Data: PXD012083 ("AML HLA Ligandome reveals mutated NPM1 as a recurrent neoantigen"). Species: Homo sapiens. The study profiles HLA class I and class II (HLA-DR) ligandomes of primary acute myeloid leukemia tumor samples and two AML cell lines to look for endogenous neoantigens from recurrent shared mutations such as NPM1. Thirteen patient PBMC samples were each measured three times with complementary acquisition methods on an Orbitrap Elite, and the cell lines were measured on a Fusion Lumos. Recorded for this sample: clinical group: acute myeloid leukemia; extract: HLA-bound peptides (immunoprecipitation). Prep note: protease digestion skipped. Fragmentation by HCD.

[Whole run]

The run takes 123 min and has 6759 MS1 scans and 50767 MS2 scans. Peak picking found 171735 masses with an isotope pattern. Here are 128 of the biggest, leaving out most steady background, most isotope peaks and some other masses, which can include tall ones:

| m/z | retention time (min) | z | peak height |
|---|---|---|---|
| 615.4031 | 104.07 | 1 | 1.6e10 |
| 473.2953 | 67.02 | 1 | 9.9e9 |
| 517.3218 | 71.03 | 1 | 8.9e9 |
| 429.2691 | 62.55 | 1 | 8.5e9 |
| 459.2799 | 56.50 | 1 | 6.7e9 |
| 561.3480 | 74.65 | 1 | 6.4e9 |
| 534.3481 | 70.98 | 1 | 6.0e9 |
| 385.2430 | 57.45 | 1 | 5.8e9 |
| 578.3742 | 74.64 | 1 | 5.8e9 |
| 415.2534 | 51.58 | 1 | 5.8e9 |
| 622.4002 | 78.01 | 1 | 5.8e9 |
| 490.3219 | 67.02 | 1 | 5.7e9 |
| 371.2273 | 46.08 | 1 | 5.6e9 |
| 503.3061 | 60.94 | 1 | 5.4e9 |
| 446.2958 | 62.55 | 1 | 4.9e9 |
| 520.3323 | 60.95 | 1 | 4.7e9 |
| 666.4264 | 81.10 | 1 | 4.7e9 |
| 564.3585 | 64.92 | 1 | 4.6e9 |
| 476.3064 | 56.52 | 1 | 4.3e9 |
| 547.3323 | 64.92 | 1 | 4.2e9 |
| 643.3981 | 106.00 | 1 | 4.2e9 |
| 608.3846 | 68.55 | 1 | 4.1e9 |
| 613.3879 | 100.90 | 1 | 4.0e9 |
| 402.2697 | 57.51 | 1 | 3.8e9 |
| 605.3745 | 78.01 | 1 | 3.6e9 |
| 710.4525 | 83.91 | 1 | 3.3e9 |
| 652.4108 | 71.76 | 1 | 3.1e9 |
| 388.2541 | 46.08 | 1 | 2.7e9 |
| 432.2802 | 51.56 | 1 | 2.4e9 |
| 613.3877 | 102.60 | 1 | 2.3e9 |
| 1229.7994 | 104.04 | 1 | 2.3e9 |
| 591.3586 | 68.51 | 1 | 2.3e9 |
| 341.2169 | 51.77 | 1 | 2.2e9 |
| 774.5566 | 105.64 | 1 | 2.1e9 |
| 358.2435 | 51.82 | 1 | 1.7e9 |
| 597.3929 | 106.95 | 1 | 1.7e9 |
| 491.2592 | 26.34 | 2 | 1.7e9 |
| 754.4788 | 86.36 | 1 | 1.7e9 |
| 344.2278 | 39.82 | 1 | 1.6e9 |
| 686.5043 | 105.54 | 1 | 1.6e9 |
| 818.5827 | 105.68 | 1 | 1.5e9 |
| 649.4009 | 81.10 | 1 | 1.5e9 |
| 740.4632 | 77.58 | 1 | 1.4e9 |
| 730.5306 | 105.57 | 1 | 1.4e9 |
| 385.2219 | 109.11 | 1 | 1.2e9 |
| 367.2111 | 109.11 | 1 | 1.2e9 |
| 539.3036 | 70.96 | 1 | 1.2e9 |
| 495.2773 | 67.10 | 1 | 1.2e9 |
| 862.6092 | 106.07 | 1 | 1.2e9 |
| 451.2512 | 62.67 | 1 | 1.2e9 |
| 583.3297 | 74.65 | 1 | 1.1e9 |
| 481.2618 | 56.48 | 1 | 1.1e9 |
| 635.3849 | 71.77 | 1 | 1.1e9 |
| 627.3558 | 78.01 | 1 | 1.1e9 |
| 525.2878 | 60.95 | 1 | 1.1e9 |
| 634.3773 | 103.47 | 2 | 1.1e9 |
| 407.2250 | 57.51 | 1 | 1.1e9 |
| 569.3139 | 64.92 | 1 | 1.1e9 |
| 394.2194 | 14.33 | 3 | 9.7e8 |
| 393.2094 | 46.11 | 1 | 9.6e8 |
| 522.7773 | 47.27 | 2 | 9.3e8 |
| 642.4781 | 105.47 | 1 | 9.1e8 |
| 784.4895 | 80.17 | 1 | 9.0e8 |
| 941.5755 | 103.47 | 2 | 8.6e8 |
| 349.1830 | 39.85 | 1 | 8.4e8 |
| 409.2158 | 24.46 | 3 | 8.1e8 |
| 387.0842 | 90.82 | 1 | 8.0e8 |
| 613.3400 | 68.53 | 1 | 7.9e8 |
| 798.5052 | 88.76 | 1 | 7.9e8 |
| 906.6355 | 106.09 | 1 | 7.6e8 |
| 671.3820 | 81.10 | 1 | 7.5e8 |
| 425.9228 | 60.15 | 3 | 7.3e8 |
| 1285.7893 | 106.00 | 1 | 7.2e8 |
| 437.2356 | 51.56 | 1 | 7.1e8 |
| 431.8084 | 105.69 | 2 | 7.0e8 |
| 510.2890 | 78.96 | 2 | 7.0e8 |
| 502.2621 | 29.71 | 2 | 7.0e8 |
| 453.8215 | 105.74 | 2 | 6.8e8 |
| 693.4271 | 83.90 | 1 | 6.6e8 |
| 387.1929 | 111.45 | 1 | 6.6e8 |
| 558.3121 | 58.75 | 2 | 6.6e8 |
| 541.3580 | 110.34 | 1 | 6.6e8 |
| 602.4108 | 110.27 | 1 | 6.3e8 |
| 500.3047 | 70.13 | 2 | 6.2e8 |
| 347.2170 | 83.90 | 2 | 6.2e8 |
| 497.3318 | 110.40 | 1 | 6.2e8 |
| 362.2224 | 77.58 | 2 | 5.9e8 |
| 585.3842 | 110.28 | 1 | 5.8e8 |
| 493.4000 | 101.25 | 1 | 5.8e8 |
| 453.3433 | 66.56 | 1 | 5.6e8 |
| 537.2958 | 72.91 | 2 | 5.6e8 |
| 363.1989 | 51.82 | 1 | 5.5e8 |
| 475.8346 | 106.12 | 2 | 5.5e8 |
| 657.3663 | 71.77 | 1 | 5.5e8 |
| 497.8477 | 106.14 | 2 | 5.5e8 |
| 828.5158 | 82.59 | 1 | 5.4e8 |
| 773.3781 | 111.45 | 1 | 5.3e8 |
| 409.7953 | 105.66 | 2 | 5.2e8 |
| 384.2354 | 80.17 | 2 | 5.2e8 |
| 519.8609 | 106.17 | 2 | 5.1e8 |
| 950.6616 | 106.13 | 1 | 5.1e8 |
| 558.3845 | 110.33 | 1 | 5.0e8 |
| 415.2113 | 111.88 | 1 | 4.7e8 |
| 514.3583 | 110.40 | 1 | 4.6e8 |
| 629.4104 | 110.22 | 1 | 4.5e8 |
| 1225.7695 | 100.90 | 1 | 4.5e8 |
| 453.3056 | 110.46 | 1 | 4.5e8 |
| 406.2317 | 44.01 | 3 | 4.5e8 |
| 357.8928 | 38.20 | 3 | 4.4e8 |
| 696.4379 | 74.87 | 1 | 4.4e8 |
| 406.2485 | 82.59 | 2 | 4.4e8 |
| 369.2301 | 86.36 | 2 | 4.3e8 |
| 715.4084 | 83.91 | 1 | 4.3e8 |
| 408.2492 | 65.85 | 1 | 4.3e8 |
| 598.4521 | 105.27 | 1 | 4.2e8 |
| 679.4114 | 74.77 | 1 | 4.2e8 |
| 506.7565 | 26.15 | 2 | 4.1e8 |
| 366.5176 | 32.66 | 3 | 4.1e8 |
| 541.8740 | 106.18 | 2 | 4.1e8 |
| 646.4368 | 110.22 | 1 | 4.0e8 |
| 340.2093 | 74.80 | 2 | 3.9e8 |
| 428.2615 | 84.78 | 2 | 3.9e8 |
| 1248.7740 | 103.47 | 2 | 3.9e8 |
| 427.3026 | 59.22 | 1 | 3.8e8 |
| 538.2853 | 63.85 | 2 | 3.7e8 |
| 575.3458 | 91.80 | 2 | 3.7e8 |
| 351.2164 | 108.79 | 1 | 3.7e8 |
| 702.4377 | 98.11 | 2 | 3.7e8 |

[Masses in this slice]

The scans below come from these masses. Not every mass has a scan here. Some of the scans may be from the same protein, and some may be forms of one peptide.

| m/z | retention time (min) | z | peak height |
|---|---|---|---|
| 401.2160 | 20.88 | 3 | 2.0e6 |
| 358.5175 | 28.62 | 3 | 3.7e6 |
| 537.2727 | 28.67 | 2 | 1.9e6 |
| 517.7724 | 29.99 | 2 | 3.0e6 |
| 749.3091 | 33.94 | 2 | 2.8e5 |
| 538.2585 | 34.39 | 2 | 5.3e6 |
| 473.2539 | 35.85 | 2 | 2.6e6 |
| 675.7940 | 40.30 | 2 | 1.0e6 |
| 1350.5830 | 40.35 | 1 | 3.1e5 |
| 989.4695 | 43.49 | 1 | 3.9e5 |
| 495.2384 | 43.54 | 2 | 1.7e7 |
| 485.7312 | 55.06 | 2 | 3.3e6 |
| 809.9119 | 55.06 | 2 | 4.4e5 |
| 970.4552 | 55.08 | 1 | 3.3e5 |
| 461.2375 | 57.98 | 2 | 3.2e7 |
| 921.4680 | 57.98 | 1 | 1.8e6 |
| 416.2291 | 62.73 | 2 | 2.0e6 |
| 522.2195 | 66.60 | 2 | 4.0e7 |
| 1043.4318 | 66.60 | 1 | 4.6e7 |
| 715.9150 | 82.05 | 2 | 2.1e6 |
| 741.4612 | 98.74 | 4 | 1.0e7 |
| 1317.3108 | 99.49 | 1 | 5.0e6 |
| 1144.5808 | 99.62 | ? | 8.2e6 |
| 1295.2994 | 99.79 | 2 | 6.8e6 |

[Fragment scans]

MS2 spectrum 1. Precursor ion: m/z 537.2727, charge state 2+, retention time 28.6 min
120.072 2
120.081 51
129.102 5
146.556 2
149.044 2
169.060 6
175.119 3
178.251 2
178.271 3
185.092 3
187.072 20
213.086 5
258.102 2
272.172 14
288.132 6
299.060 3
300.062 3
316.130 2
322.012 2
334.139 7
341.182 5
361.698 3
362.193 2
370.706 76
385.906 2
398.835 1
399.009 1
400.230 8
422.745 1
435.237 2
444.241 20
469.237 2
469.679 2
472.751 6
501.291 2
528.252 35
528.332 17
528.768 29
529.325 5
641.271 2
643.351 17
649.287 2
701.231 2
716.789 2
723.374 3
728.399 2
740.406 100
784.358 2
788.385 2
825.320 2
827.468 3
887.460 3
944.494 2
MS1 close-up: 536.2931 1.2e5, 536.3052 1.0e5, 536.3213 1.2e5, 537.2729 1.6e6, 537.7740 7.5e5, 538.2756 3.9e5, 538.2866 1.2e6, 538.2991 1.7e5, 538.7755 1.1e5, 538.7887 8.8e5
Assignments: 175.12 (y1 +R) | 272.17 (y2 +P) | 400.23 (y3 +Q) | 643.35 (y5 +DK) | 740.41 (y6 +P) | 370.71 (y6 2+) | 444.24 (y7 2+ +F) | 944.49 (y8 +G) | 472.75 (y8 2+) | 187.07 (b2 +EG) | 334.14 (b3 +F) | 723.37 (y6-NH3) | 361.70 (y6-H2O 2+) | 362.19 (y6-NH3 2+) | 435.24 (y7-H2O 2+) | 169.06 (b2-H2O) | 316.13 (b3-H2O) | 784.36 (b7-H2O) | 185.09 (internal PD-CO) | 213.09 (internal PD) | 341.18 (internal PDK) | 120.08 (imm. F)
Best candidate: EGFPDKQPR, 99%

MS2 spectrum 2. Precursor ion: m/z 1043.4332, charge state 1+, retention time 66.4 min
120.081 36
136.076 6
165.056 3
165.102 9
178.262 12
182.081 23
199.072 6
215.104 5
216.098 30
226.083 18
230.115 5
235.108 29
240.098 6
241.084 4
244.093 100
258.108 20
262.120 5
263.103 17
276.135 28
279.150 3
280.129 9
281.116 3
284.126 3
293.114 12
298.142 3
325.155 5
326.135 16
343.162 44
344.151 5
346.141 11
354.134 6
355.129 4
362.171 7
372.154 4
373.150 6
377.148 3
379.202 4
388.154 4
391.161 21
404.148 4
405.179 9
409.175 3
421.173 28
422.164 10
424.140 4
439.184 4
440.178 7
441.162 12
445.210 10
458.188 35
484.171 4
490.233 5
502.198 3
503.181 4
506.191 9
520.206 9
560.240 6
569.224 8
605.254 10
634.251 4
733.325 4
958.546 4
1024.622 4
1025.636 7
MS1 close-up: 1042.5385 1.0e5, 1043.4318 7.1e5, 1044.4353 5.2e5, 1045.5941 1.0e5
Assignments: 182.08 (y1 +Y) | 439.18 (y3 +QE) | 244.09 (b2 +NE) | 343.16 (b3 +V) | 458.19 (b4 +D) | 605.25 (b5 +F) | 293.11 (y2-H2O) | 421.17 (y3-H2O) | 569.22 (y4-NH3) | 440.18 (b4-H2O) | 441.16 (b4-NH3) | 216.10 (a2) | 215.10 (internal VD) | 230.12 (internal QE-CO) | 235.11 (internal DF-CO) | 240.10 (internal QE-H2O) | 258.11 (internal QE) | 263.10 (internal DF) | 276.14 (internal FQ) | 362.17 (internal VDF) | 391.16 (internal DFQ) | 405.18 (internal FQE) | 490.23 (internal VDFQ) | 520.21 (internal DFQE) | 120.08 (imm. F) | 136.08 (imm. Y)
Best candidate: NEVDFQEY, 99%

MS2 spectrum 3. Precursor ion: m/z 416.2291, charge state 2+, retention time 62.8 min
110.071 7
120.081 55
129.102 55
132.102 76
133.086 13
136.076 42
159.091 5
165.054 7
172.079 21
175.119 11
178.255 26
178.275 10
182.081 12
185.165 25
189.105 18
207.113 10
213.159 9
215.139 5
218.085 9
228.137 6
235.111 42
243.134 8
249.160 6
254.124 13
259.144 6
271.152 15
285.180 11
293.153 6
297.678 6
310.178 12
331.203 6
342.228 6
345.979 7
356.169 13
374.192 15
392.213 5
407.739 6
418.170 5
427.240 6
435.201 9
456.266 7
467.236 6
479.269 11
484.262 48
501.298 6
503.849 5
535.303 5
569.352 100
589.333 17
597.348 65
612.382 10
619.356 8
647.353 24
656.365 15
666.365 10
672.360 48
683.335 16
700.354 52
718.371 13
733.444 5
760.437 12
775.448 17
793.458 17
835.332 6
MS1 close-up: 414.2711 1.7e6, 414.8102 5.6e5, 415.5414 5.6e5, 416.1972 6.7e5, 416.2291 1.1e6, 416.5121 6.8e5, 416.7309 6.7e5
Assignments: 132.10 (y1 +L) | 235.11 (y2 +C) | 271.15 (b2 +NR) | 427.24 (b4 +VG) | 484.26 (b5 +G) | 597.35 (b6 +L) | 700.35 (b7 +C) | 254.12 (b2-NH3) | 467.24 (b5-NH3) | 683.34 (b7-NH3) | 342.23 (a3) | 456.27 (a5) | 569.35 (a6) | 672.36 (a7) | 228.14 (internal GGL)
Best candidate: NRVGGLCL, 99%

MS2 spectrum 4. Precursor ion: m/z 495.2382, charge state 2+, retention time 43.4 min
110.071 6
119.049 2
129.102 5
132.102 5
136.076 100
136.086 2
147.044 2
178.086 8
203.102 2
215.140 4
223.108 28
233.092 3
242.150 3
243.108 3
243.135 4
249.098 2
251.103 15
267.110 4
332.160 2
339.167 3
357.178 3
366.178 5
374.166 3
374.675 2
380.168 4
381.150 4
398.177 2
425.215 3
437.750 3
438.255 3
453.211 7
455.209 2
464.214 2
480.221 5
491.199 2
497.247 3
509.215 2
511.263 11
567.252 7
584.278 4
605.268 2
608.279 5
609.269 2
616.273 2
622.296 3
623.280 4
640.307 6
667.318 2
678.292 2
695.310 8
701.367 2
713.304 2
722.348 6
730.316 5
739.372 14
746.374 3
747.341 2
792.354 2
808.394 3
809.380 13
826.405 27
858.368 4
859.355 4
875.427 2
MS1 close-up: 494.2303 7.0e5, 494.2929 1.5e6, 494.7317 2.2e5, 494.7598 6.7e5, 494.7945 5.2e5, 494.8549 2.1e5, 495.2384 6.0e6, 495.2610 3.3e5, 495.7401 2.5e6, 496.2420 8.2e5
Assignments: 132.10 (y1 +L) | 511.26 (y4 +HNQ) | 640.31 (y5 +E) | 739.37 (y6 +V) | 826.41 (y7 +S) | 251.10 (b2 +YS) | 616.27 (b5 +VEH) | 730.32 (b6 +N) | 858.37 (b7 +Q) | 242.15 (y2-H2O) | 243.14 (y2-NH3) | 357.18 (y3-NH3) | 622.30 (y5-H2O) | 623.28 (y5-NH3) | 722.35 (y6-NH3) | 808.39 (y7-H2O) | 809.38 (y7-NH3) | 233.09 (b2-H2O) | 332.16 (b3-H2O) | 223.11 (a2) | 243.11 (internal NQ) | 249.10 (internal EH-H2O) | 267.11 (internal EH) | 366.18 (internal VEH) | 380.17 (internal HNQ) | 381.15 (internal EHN) | 453.21 (internal SVEH) | 480.22 (internal VEHN) | 110.07 (imm. H) | 136.08 (imm. Y)
Best candidate: YSVEHNQL, 99%

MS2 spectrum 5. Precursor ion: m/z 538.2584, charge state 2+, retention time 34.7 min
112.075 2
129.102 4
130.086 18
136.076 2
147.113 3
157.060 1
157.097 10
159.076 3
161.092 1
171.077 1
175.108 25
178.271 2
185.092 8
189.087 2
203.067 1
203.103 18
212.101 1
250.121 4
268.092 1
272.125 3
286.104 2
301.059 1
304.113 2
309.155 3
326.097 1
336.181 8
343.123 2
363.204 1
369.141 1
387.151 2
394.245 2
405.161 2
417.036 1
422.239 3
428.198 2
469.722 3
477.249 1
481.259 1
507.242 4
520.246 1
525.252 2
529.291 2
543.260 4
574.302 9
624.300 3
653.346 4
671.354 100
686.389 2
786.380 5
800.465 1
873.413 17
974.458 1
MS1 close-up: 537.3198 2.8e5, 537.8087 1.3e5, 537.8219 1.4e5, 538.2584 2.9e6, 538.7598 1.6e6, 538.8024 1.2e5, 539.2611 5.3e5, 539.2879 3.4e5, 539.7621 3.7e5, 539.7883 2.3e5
Assignments: 147.11 (y1 +K) | 250.12 (y2 +C) | 363.20 (y3 +I) | 477.25 (y4 +N) | 574.30 (y5 +P) | 671.35 (y6 +P) | 336.18 (y6 2+) | 786.38 (y7 +D) | 873.41 (y8 +S) | 974.46 (y9 +T) | 203.10 (b2 +TT) | 405.16 (b4 +SD) | 129.10 (y1-H2O) | 130.09 (y1-NH3) | 185.09 (b2-H2O) | 272.13 (b3-H2O) | 387.15 (b4-H2O) | 175.11 (a2) | 161.09 (internal TS-CO) | 171.08 (internal TS-H2O) | 189.09 (internal TS) | 203.07 (internal SD) | 212.10 (internal PN) | 286.10 (internal TSD-H2O) | 304.11 (internal TSD) | 309.16 (internal PPN) | 422.24 (internal PPNI) | 428.20 (internal PNIC) | 525.25 (internal PPNIC)
Best candidate: TTSDPPNICK, 99%

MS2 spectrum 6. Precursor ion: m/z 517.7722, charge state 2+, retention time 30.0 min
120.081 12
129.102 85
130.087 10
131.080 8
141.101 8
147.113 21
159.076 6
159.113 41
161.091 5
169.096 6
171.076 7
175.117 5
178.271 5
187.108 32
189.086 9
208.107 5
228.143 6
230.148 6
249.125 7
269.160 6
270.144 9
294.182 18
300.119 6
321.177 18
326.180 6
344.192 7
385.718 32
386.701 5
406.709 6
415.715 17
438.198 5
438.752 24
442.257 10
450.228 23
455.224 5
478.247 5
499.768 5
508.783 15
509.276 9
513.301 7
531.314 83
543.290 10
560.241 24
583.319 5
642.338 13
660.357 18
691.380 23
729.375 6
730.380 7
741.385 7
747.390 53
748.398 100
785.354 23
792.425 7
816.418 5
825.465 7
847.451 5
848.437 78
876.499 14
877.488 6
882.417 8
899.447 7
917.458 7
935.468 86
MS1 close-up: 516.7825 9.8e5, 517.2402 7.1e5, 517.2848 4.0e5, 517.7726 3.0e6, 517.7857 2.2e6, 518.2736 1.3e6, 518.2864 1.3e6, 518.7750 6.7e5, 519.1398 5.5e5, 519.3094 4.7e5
Assignments: 147.11 (y1 +K) | 321.18 (y3 +SS) | 531.31 (y5 +PL) | 660.36 (y6 +E) | 747.39 (y7 +S) | 848.44 (y8 +T) | 935.47 (y9 +S) | 187.11 (b2 +VS) | 129.10 (y1-H2O) | 130.09 (y1-NH3) | 513.30 (y5-H2O) | 729.38 (y7-H2O) | 415.72 (y8-H2O 2+) | 917.46 (y9-H2O) | 169.10 (b2-H2O) | 270.14 (b3-H2O) | 159.11 (a2) | 161.09 (internal ST-CO) | 171.08 (internal ST-H2O) | 189.09 (internal ST)
Best candidate: VSTSEPLSSK, 99%
Probable co-eluting peptide: GTKGPSNVFK/2 at m/z 517.79, with 159.08 (b2) | 294.18 (y2) | 344.19 (b4) | 691.38 (y6) | 741.39 (b8) | 748.40 (y7) | 876.50 (y8)

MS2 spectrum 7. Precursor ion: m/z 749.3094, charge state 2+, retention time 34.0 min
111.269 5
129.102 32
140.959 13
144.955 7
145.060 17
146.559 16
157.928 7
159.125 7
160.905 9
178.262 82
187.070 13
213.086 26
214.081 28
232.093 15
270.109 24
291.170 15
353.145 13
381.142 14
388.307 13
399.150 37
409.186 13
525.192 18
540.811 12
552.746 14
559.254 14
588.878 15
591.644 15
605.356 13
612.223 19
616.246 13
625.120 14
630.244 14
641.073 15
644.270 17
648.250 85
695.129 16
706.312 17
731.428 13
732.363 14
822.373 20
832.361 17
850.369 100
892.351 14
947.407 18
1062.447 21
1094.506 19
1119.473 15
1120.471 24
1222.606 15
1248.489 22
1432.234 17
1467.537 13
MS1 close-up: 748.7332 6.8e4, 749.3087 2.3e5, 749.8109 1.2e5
Assignments: 648.25 (y7) | 145.06 (b2 +GS) | 559.25 (b7) | 850.37 (b10 +SGF) | 947.41 (b11 +P) | 1062.45 (b12 +D) | 1119.47 (b13 +G) | 1248.49 (b14 +E) | 232.09 (y3-H2O) | 630.24 (y7-H2O) | 832.36 (b10-H2O) | 616.25 (b14-NH3 2+) | 644.27 (b15-H2O 2+) | 822.37 (a10) | 270.11 (internal PDG) | 399.15 (internal PDGE)
Best candidate: GSGGDKGSGFPDGEGSS, 90%

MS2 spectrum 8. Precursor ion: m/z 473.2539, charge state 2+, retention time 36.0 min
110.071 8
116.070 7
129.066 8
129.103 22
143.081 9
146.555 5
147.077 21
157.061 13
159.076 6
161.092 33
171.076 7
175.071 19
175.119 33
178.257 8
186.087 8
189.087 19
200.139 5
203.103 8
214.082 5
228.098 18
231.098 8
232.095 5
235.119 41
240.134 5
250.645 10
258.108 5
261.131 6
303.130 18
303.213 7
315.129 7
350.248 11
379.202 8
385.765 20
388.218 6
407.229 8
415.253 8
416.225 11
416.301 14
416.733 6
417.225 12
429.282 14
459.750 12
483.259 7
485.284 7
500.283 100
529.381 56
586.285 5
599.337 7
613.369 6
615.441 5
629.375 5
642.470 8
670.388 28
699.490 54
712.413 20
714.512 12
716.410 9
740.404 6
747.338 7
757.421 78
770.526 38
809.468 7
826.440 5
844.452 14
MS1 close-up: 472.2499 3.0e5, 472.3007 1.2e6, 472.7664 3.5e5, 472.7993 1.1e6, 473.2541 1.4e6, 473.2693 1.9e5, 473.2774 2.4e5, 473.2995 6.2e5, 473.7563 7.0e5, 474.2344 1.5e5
Assignments: 175.12 (y1 +R) | 500.28 (y4 +PVE) | 250.65 (y4 2+) | 613.37 (y5 +L) | 670.39 (y6 +G) | 757.42 (y7 +S) | 844.45 (y8 +S) | 189.09 (b2 +TS) | 483.26 (y4-NH3) | 826.44 (y8-H2O) | 171.08 (b2-H2O) | 258.11 (b3-H2O) | 315.13 (b4-H2O) | 161.09 (a2) | 214.08 (internal SSG-H2O) | 232.10 (internal SSG)
Best candidate: TSSGLPVER, 99%

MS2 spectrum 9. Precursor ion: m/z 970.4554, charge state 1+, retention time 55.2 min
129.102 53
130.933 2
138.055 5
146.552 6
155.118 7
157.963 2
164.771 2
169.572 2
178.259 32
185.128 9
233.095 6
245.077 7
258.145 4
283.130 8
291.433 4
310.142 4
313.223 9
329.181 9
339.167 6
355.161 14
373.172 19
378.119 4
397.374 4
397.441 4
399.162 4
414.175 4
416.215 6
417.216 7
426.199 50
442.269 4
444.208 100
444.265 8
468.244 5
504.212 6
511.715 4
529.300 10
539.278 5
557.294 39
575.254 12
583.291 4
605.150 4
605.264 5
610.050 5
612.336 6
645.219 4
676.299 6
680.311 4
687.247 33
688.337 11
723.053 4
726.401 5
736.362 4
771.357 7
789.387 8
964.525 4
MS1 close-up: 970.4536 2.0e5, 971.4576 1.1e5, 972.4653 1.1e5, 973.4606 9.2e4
Assignments: 283.13 (y2 +TY) | 414.18 (y3 +M) | 245.08 (b2 +DE) | 373.17 (b3 +K) | 444.21 (b4 +A) | 557.29 (b5 +I) | 688.34 (b6 +M) | 789.39 (b7 +T) | 426.20 (b4-H2O) | 539.28 (b5-H2O) | 416.22 (a4) | 529.30 (a5) | 185.13 (internal AI) | 233.10 (internal MT) | 258.15 (internal EK) | 313.22 (internal KAI) | 329.18 (internal EKA) | 417.22 (internal AIMT) | 442.27 (internal EKAI) | 444.27 (internal KAIM)
Best candidate: DEKAIMTY, 99%

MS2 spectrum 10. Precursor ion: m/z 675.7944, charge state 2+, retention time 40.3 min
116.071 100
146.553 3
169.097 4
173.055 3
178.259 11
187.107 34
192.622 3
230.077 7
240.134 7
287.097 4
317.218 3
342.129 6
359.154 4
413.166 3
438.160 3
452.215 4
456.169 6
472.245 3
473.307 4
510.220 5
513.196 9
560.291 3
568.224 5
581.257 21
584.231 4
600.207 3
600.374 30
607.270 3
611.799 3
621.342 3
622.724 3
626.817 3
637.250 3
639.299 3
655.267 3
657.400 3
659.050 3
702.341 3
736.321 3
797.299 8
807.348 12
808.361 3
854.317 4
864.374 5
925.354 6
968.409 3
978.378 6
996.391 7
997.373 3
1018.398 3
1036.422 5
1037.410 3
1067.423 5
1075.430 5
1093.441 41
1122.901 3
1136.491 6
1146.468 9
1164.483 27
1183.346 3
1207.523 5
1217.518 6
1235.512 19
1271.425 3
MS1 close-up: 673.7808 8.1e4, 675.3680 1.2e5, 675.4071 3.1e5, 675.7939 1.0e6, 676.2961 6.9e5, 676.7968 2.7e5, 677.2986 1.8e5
Assignments: 116.07 (y1 +P) | 187.11 (y2 +A) | 169.10 (b2 +AP) | 240.13 (b3 +A) | 452.22 (b5 +PD) | 581.26 (b6 +E) | 807.35 (b8 +PE) | 864.37 (b9 +G) | 1036.42 (b11 +GD) | 1093.44 (b12 +G) | 1164.48 (b13 +A) | 1235.51 (b14 +A) | 655.27 (y8-H2O) | 996.39 (y11-H2O) | 1075.43 (b12-H2O) | 1146.47 (b13-H2O) | 1217.52 (b14-H2O) | 1136.49 (a13) | 1207.52 (a14) | 173.06 (internal GD) | 230.08 (internal GGD) | 287.10 (internal GGDG) | 342.13 (internal PDE) | 413.17 (internal APDE) | 456.17 (internal PEGGD) | 510.22 (internal PAPDE) | 513.20 (internal PEGGDG) | 568.22 (internal PDEPE) | 607.27 (internal PAPDEP)
Best candidate: APAPDEPEGGDGAAP, 99%

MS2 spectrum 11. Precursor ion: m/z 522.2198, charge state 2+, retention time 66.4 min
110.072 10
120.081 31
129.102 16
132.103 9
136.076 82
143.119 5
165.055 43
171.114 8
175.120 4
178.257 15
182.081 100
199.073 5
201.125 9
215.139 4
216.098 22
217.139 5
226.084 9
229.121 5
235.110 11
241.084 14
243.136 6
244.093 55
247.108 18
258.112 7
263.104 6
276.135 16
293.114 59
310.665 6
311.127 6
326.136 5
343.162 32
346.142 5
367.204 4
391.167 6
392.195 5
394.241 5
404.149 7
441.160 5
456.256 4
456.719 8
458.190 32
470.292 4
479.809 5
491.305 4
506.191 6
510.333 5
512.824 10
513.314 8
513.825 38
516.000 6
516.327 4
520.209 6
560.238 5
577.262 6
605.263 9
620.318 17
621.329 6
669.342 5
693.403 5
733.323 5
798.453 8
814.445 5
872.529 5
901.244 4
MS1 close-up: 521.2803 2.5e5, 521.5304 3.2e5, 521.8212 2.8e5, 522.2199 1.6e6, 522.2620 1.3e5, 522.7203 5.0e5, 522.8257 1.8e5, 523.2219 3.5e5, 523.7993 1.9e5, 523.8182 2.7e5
Same neutral mass as scan 2, in a different charge state and at about the same time. Shared peaks include scan 2's b2, b3, b4, b5 and y1.
Assignments: 182.08 (y1 +Y) | 311.13 (y2 +E) | 244.09 (b2 +NE) | 343.16 (b3 +V) | 458.19 (b4 +D) | 605.26 (b5 +F) | 733.32 (b6 +Q) | 293.11 (y2-H2O) | 226.08 (b2-H2O) | 326.14 (b3-NH3) | 441.16 (b4-NH3) | 216.10 (a2) | 577.26 (a5) | 201.13 (internal EV-CO) | 229.12 (internal EV) | 235.11 (internal DF-CO) | 258.11 (internal QE) | 263.10 (internal DF) | 276.14 (internal FQ) | 520.21 (internal DFQE) | 120.08 (imm. F) | 136.08 (imm. Y)
Best candidate: NEVDFQEY, 99%

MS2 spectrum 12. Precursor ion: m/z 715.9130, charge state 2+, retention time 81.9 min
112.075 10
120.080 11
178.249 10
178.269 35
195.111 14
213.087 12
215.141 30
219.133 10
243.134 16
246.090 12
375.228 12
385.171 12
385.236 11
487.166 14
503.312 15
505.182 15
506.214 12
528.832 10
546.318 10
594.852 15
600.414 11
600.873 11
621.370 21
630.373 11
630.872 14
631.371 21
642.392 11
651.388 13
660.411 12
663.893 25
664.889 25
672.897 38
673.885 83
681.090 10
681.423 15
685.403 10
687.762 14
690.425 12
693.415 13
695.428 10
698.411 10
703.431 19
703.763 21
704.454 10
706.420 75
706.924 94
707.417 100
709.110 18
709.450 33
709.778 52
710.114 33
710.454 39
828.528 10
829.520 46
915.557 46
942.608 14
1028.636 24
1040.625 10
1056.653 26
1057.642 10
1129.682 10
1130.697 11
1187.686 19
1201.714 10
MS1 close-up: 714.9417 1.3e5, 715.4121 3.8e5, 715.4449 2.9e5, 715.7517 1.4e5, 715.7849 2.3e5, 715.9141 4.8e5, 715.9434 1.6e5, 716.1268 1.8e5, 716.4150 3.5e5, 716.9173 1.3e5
Assignments: 600.41 (y5) | 828.53 (y7 +DI) | 915.56 (y8 +S) | 1028.64 (y9 +L) | 1129.68 (y10 +T) | 600.87 (y11 2+ +A) | 651.39 (y12 2+ +T) | 642.39 (y12-H2O 2+) | 213.09 (b2-H2O) | 385.17 (b4-H2O)
Best candidate: ETATLSDIKALIR, 90%

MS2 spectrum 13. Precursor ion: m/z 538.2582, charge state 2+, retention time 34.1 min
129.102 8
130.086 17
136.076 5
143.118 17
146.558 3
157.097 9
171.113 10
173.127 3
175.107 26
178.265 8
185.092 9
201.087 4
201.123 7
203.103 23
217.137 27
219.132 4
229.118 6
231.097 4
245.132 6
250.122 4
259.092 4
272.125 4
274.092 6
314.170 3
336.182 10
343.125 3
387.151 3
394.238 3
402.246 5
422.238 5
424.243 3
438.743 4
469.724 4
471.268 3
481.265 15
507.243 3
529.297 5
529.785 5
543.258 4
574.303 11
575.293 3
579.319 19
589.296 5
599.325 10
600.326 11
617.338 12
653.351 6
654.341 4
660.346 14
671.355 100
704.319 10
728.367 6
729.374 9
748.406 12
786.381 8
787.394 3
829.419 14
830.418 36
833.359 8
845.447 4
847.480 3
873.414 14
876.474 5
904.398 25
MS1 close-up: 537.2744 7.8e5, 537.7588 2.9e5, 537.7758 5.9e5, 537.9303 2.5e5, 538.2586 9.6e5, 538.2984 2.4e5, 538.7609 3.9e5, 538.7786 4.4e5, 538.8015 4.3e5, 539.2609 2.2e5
The same precursor as scan 5. Shared peaks include scan 5's b2, y2, y5, y6, y6 2+, y7 and y8.
Assignments: 250.12 (y2 +CK) | 574.30 (y5 +PNI) | 671.36 (y6 +P) | 336.18 (y6 2+) | 786.38 (y7 +D) | 873.41 (y8 +S) | 203.10 (b2 +TT) | 129.10 (y1-H2O) | 130.09 (y1-NH3) | 185.09 (b2-H2O) | 272.13 (b3-H2O) | 387.15 (b4-H2O) | 175.11 (a2) | 422.24 (internal PPNI)
Best candidate: TTSDPPNICK, 99%

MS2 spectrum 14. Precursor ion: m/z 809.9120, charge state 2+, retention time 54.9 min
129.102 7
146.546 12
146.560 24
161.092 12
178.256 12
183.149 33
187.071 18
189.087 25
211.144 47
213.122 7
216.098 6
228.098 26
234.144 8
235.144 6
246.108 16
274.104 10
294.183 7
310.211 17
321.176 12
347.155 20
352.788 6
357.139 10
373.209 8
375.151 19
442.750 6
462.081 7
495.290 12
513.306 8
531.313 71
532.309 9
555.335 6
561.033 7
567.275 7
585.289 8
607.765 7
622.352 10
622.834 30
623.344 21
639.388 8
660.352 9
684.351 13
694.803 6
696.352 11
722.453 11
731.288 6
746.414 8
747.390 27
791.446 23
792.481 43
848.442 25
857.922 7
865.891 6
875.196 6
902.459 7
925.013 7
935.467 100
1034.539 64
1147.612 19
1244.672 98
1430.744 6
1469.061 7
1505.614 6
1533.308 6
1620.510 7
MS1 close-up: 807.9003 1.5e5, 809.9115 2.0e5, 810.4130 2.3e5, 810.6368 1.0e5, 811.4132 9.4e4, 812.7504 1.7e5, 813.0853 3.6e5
Against scan 6, this peptide measures about 584.28 Da heavier. The peaks in common include that scan's y3, y5, y6, y7, y8 and y9.
Assignments: 234.14 (y2 +SK) | 321.18 (y3 +S) | 531.31 (y5 +PL) | 660.35 (y6 +E) | 747.39 (y7 +S) | 848.44 (y8 +T) | 935.47 (y9 +S) | 1034.54 (y10 +V) | 1147.61 (y11 +L) | 1244.67 (y12 +P) | 622.83 (y12 2+) | 1430.74 (y14 +GE) | 189.09 (b2 +TS) | 246.11 (b3 +G) | 375.15 (b4 +E) | 585.29 (b6 +PL) | 684.35 (b7 +V) | 129.10 (y1-H2O) | 513.31 (y5-H2O) | 228.10 (b3-H2O) | 357.14 (b4-H2O) | 567.28 (b6-H2O) | 161.09 (a2) | 347.16 (a4) | 183.15 (internal PL-CO) | 187.07 (internal GE) | 211.14 (internal PL) | 274.10 (internal SGE) | 310.21 (internal PLV)
Best candidate: TSGEPLVSTSEPLSSK, 99%

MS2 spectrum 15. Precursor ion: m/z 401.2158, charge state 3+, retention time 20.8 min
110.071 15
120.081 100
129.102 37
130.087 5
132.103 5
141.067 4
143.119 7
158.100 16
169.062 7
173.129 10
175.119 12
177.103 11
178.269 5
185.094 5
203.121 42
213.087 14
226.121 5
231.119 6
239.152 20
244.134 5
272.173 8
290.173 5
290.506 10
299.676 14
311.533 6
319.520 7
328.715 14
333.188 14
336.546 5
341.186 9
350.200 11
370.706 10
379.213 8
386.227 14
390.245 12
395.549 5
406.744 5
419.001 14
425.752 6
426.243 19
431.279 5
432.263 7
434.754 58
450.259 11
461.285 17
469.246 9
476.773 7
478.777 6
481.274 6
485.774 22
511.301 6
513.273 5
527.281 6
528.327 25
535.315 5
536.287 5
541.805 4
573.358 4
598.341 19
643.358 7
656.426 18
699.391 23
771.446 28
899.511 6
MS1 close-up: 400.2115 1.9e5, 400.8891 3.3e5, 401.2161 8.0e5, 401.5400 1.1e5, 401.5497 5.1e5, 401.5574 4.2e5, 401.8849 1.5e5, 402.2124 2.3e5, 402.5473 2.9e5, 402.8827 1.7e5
Compared with scan 1, this peptide measures about 128.09 Da heavier. Moved by the same mass, divided by the ion's charge: that scan's y3 to 528.33 (y4 here), y5 to 771.45 (y6 here), y6 2+ to 434.75 (y7 2+ here).
Assignments: 528.33 (y4) | 656.43 (y5 +K) | 328.72 (y5 2+) | 771.45 (y6 +D) | 386.23 (y6 2+) | 434.75 (y7 2+ +P) | 290.17 (y7 3+) | 129.10 (y1-H2O) | 130.09 (y1-NH3) | 511.30 (y4-NH3) | 425.75 (y7-H2O 2+) | 426.24 (y7-NH3 2+) | 169.06 (b2-H2O) | 120.08 (imm. F)
Best candidate: EGFPDKQPRK, 90%

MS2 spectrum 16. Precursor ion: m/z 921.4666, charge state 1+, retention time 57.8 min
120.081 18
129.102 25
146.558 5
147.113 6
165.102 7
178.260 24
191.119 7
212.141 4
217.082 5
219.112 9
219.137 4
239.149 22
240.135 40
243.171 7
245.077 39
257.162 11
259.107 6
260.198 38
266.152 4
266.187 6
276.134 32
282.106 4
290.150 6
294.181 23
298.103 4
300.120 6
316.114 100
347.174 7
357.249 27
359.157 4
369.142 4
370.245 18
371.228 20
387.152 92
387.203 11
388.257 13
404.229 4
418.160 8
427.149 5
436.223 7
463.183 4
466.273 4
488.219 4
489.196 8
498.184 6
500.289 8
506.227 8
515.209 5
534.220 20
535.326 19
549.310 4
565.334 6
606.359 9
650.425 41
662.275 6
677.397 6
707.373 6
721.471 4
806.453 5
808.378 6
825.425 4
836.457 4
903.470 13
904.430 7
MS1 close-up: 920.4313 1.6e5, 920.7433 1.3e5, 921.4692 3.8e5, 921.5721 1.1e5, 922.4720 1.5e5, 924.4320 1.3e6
Assignments: 260.20 (y2 +KL) | 388.26 (y3 +Q) | 535.33 (y4 +F) | 606.36 (y5 +A) | 677.40 (y6 +A) | 806.45 (y7 +E) | 245.08 (b2 +DE) | 316.11 (b3 +A) | 387.15 (b4 +A) | 534.22 (b5 +F) | 662.28 (b6 +Q) | 370.25 (y3-H2O) | 369.14 (b4-H2O) | 217.08 (a2) | 359.16 (a4) | 506.23 (a5) | 903.47 (precursor-H2O) | 904.43 (precursor-NH3) | 191.12 (internal AF-CO) | 219.11 (internal AF) | 257.16 (internal QK) | 276.13 (internal FQ) | 290.15 (internal AAF) | 347.17 (internal AFQ) | 404.23 (internal FQK) | 120.08 (imm. F)
Best candidate: DEAAFQKL, 99%

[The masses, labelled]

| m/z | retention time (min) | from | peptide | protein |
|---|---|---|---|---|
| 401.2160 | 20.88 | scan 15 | EGFPDKQPRK | S100A4 |
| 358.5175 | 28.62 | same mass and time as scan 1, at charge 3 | EGFPDKQPR | S100A4 |
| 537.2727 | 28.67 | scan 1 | EGFPDKQPR | S100A4 |
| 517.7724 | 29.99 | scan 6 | VSTSEPLSSK | SPN |
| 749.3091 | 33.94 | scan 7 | GSGGDKGSGFPDGEGSS | SPN |
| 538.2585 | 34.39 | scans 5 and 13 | TTSDPPNICK | PRRC2C |
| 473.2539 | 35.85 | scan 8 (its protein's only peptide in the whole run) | TSSGLPVER | CSPG4 (rests on one peptide) |
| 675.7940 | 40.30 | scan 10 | APAPDEPEGGDGAAP | SPN |
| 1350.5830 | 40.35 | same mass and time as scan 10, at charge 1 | APAPDEPEGGDGAAP | SPN |
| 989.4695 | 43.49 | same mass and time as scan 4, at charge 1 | YSVEHNQL | PRRC2C |
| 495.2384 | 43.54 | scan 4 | YSVEHNQL | PRRC2C |
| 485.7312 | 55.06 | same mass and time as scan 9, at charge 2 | DEKAIMTY | ACTN4 (or a close relative) |
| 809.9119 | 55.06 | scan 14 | TSGEPLVSTSEPLSSK | SPN |
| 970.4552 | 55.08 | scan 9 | DEKAIMTY | ACTN4 (or a close relative) |
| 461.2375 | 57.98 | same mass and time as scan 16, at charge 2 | DEAAFQKL | S100A4 |
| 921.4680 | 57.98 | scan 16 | DEAAFQKL | S100A4 |
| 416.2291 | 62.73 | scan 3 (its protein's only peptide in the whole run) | NRVGGLCL | SDCCAG8 (rests on one peptide) |
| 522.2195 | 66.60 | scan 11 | NEVDFQEY | S100A4 |
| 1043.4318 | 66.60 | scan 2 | NEVDFQEY | S100A4 |
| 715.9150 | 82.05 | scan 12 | ETATLSDIKALIR | ACTN4 |
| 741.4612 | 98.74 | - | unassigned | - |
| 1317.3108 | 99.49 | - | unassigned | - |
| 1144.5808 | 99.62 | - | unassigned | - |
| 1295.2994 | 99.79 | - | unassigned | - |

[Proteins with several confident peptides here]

- Scans 1, 2, 11, 15 and 16: 4 peptides of Protein S100-A4 (S100A4, P26447). These scans cover residues 51-58, 68-75 and 91-100 of its 101 residues.
- Scans 4, 5 and 13: 2 peptides of Protein PRRC2C (PRRC2C, Q9Y520). These scans cover residues 847-854 and 2332-2341 of its 2896 residues.
- Scans 6, 7, 10 and 14: 4 peptides of Leukosialin (SPN, P16150). These scans cover residues 28-43, 321-337 and 386-400 of its 400 residues.
- Scans 9 and 12: 2 peptides of Alpha-actinin-4 (ACTN4, O43707). These scans cover residues 253-260 and 442-454 of its 911 residues. 1 of the peptides could also come from a close relative.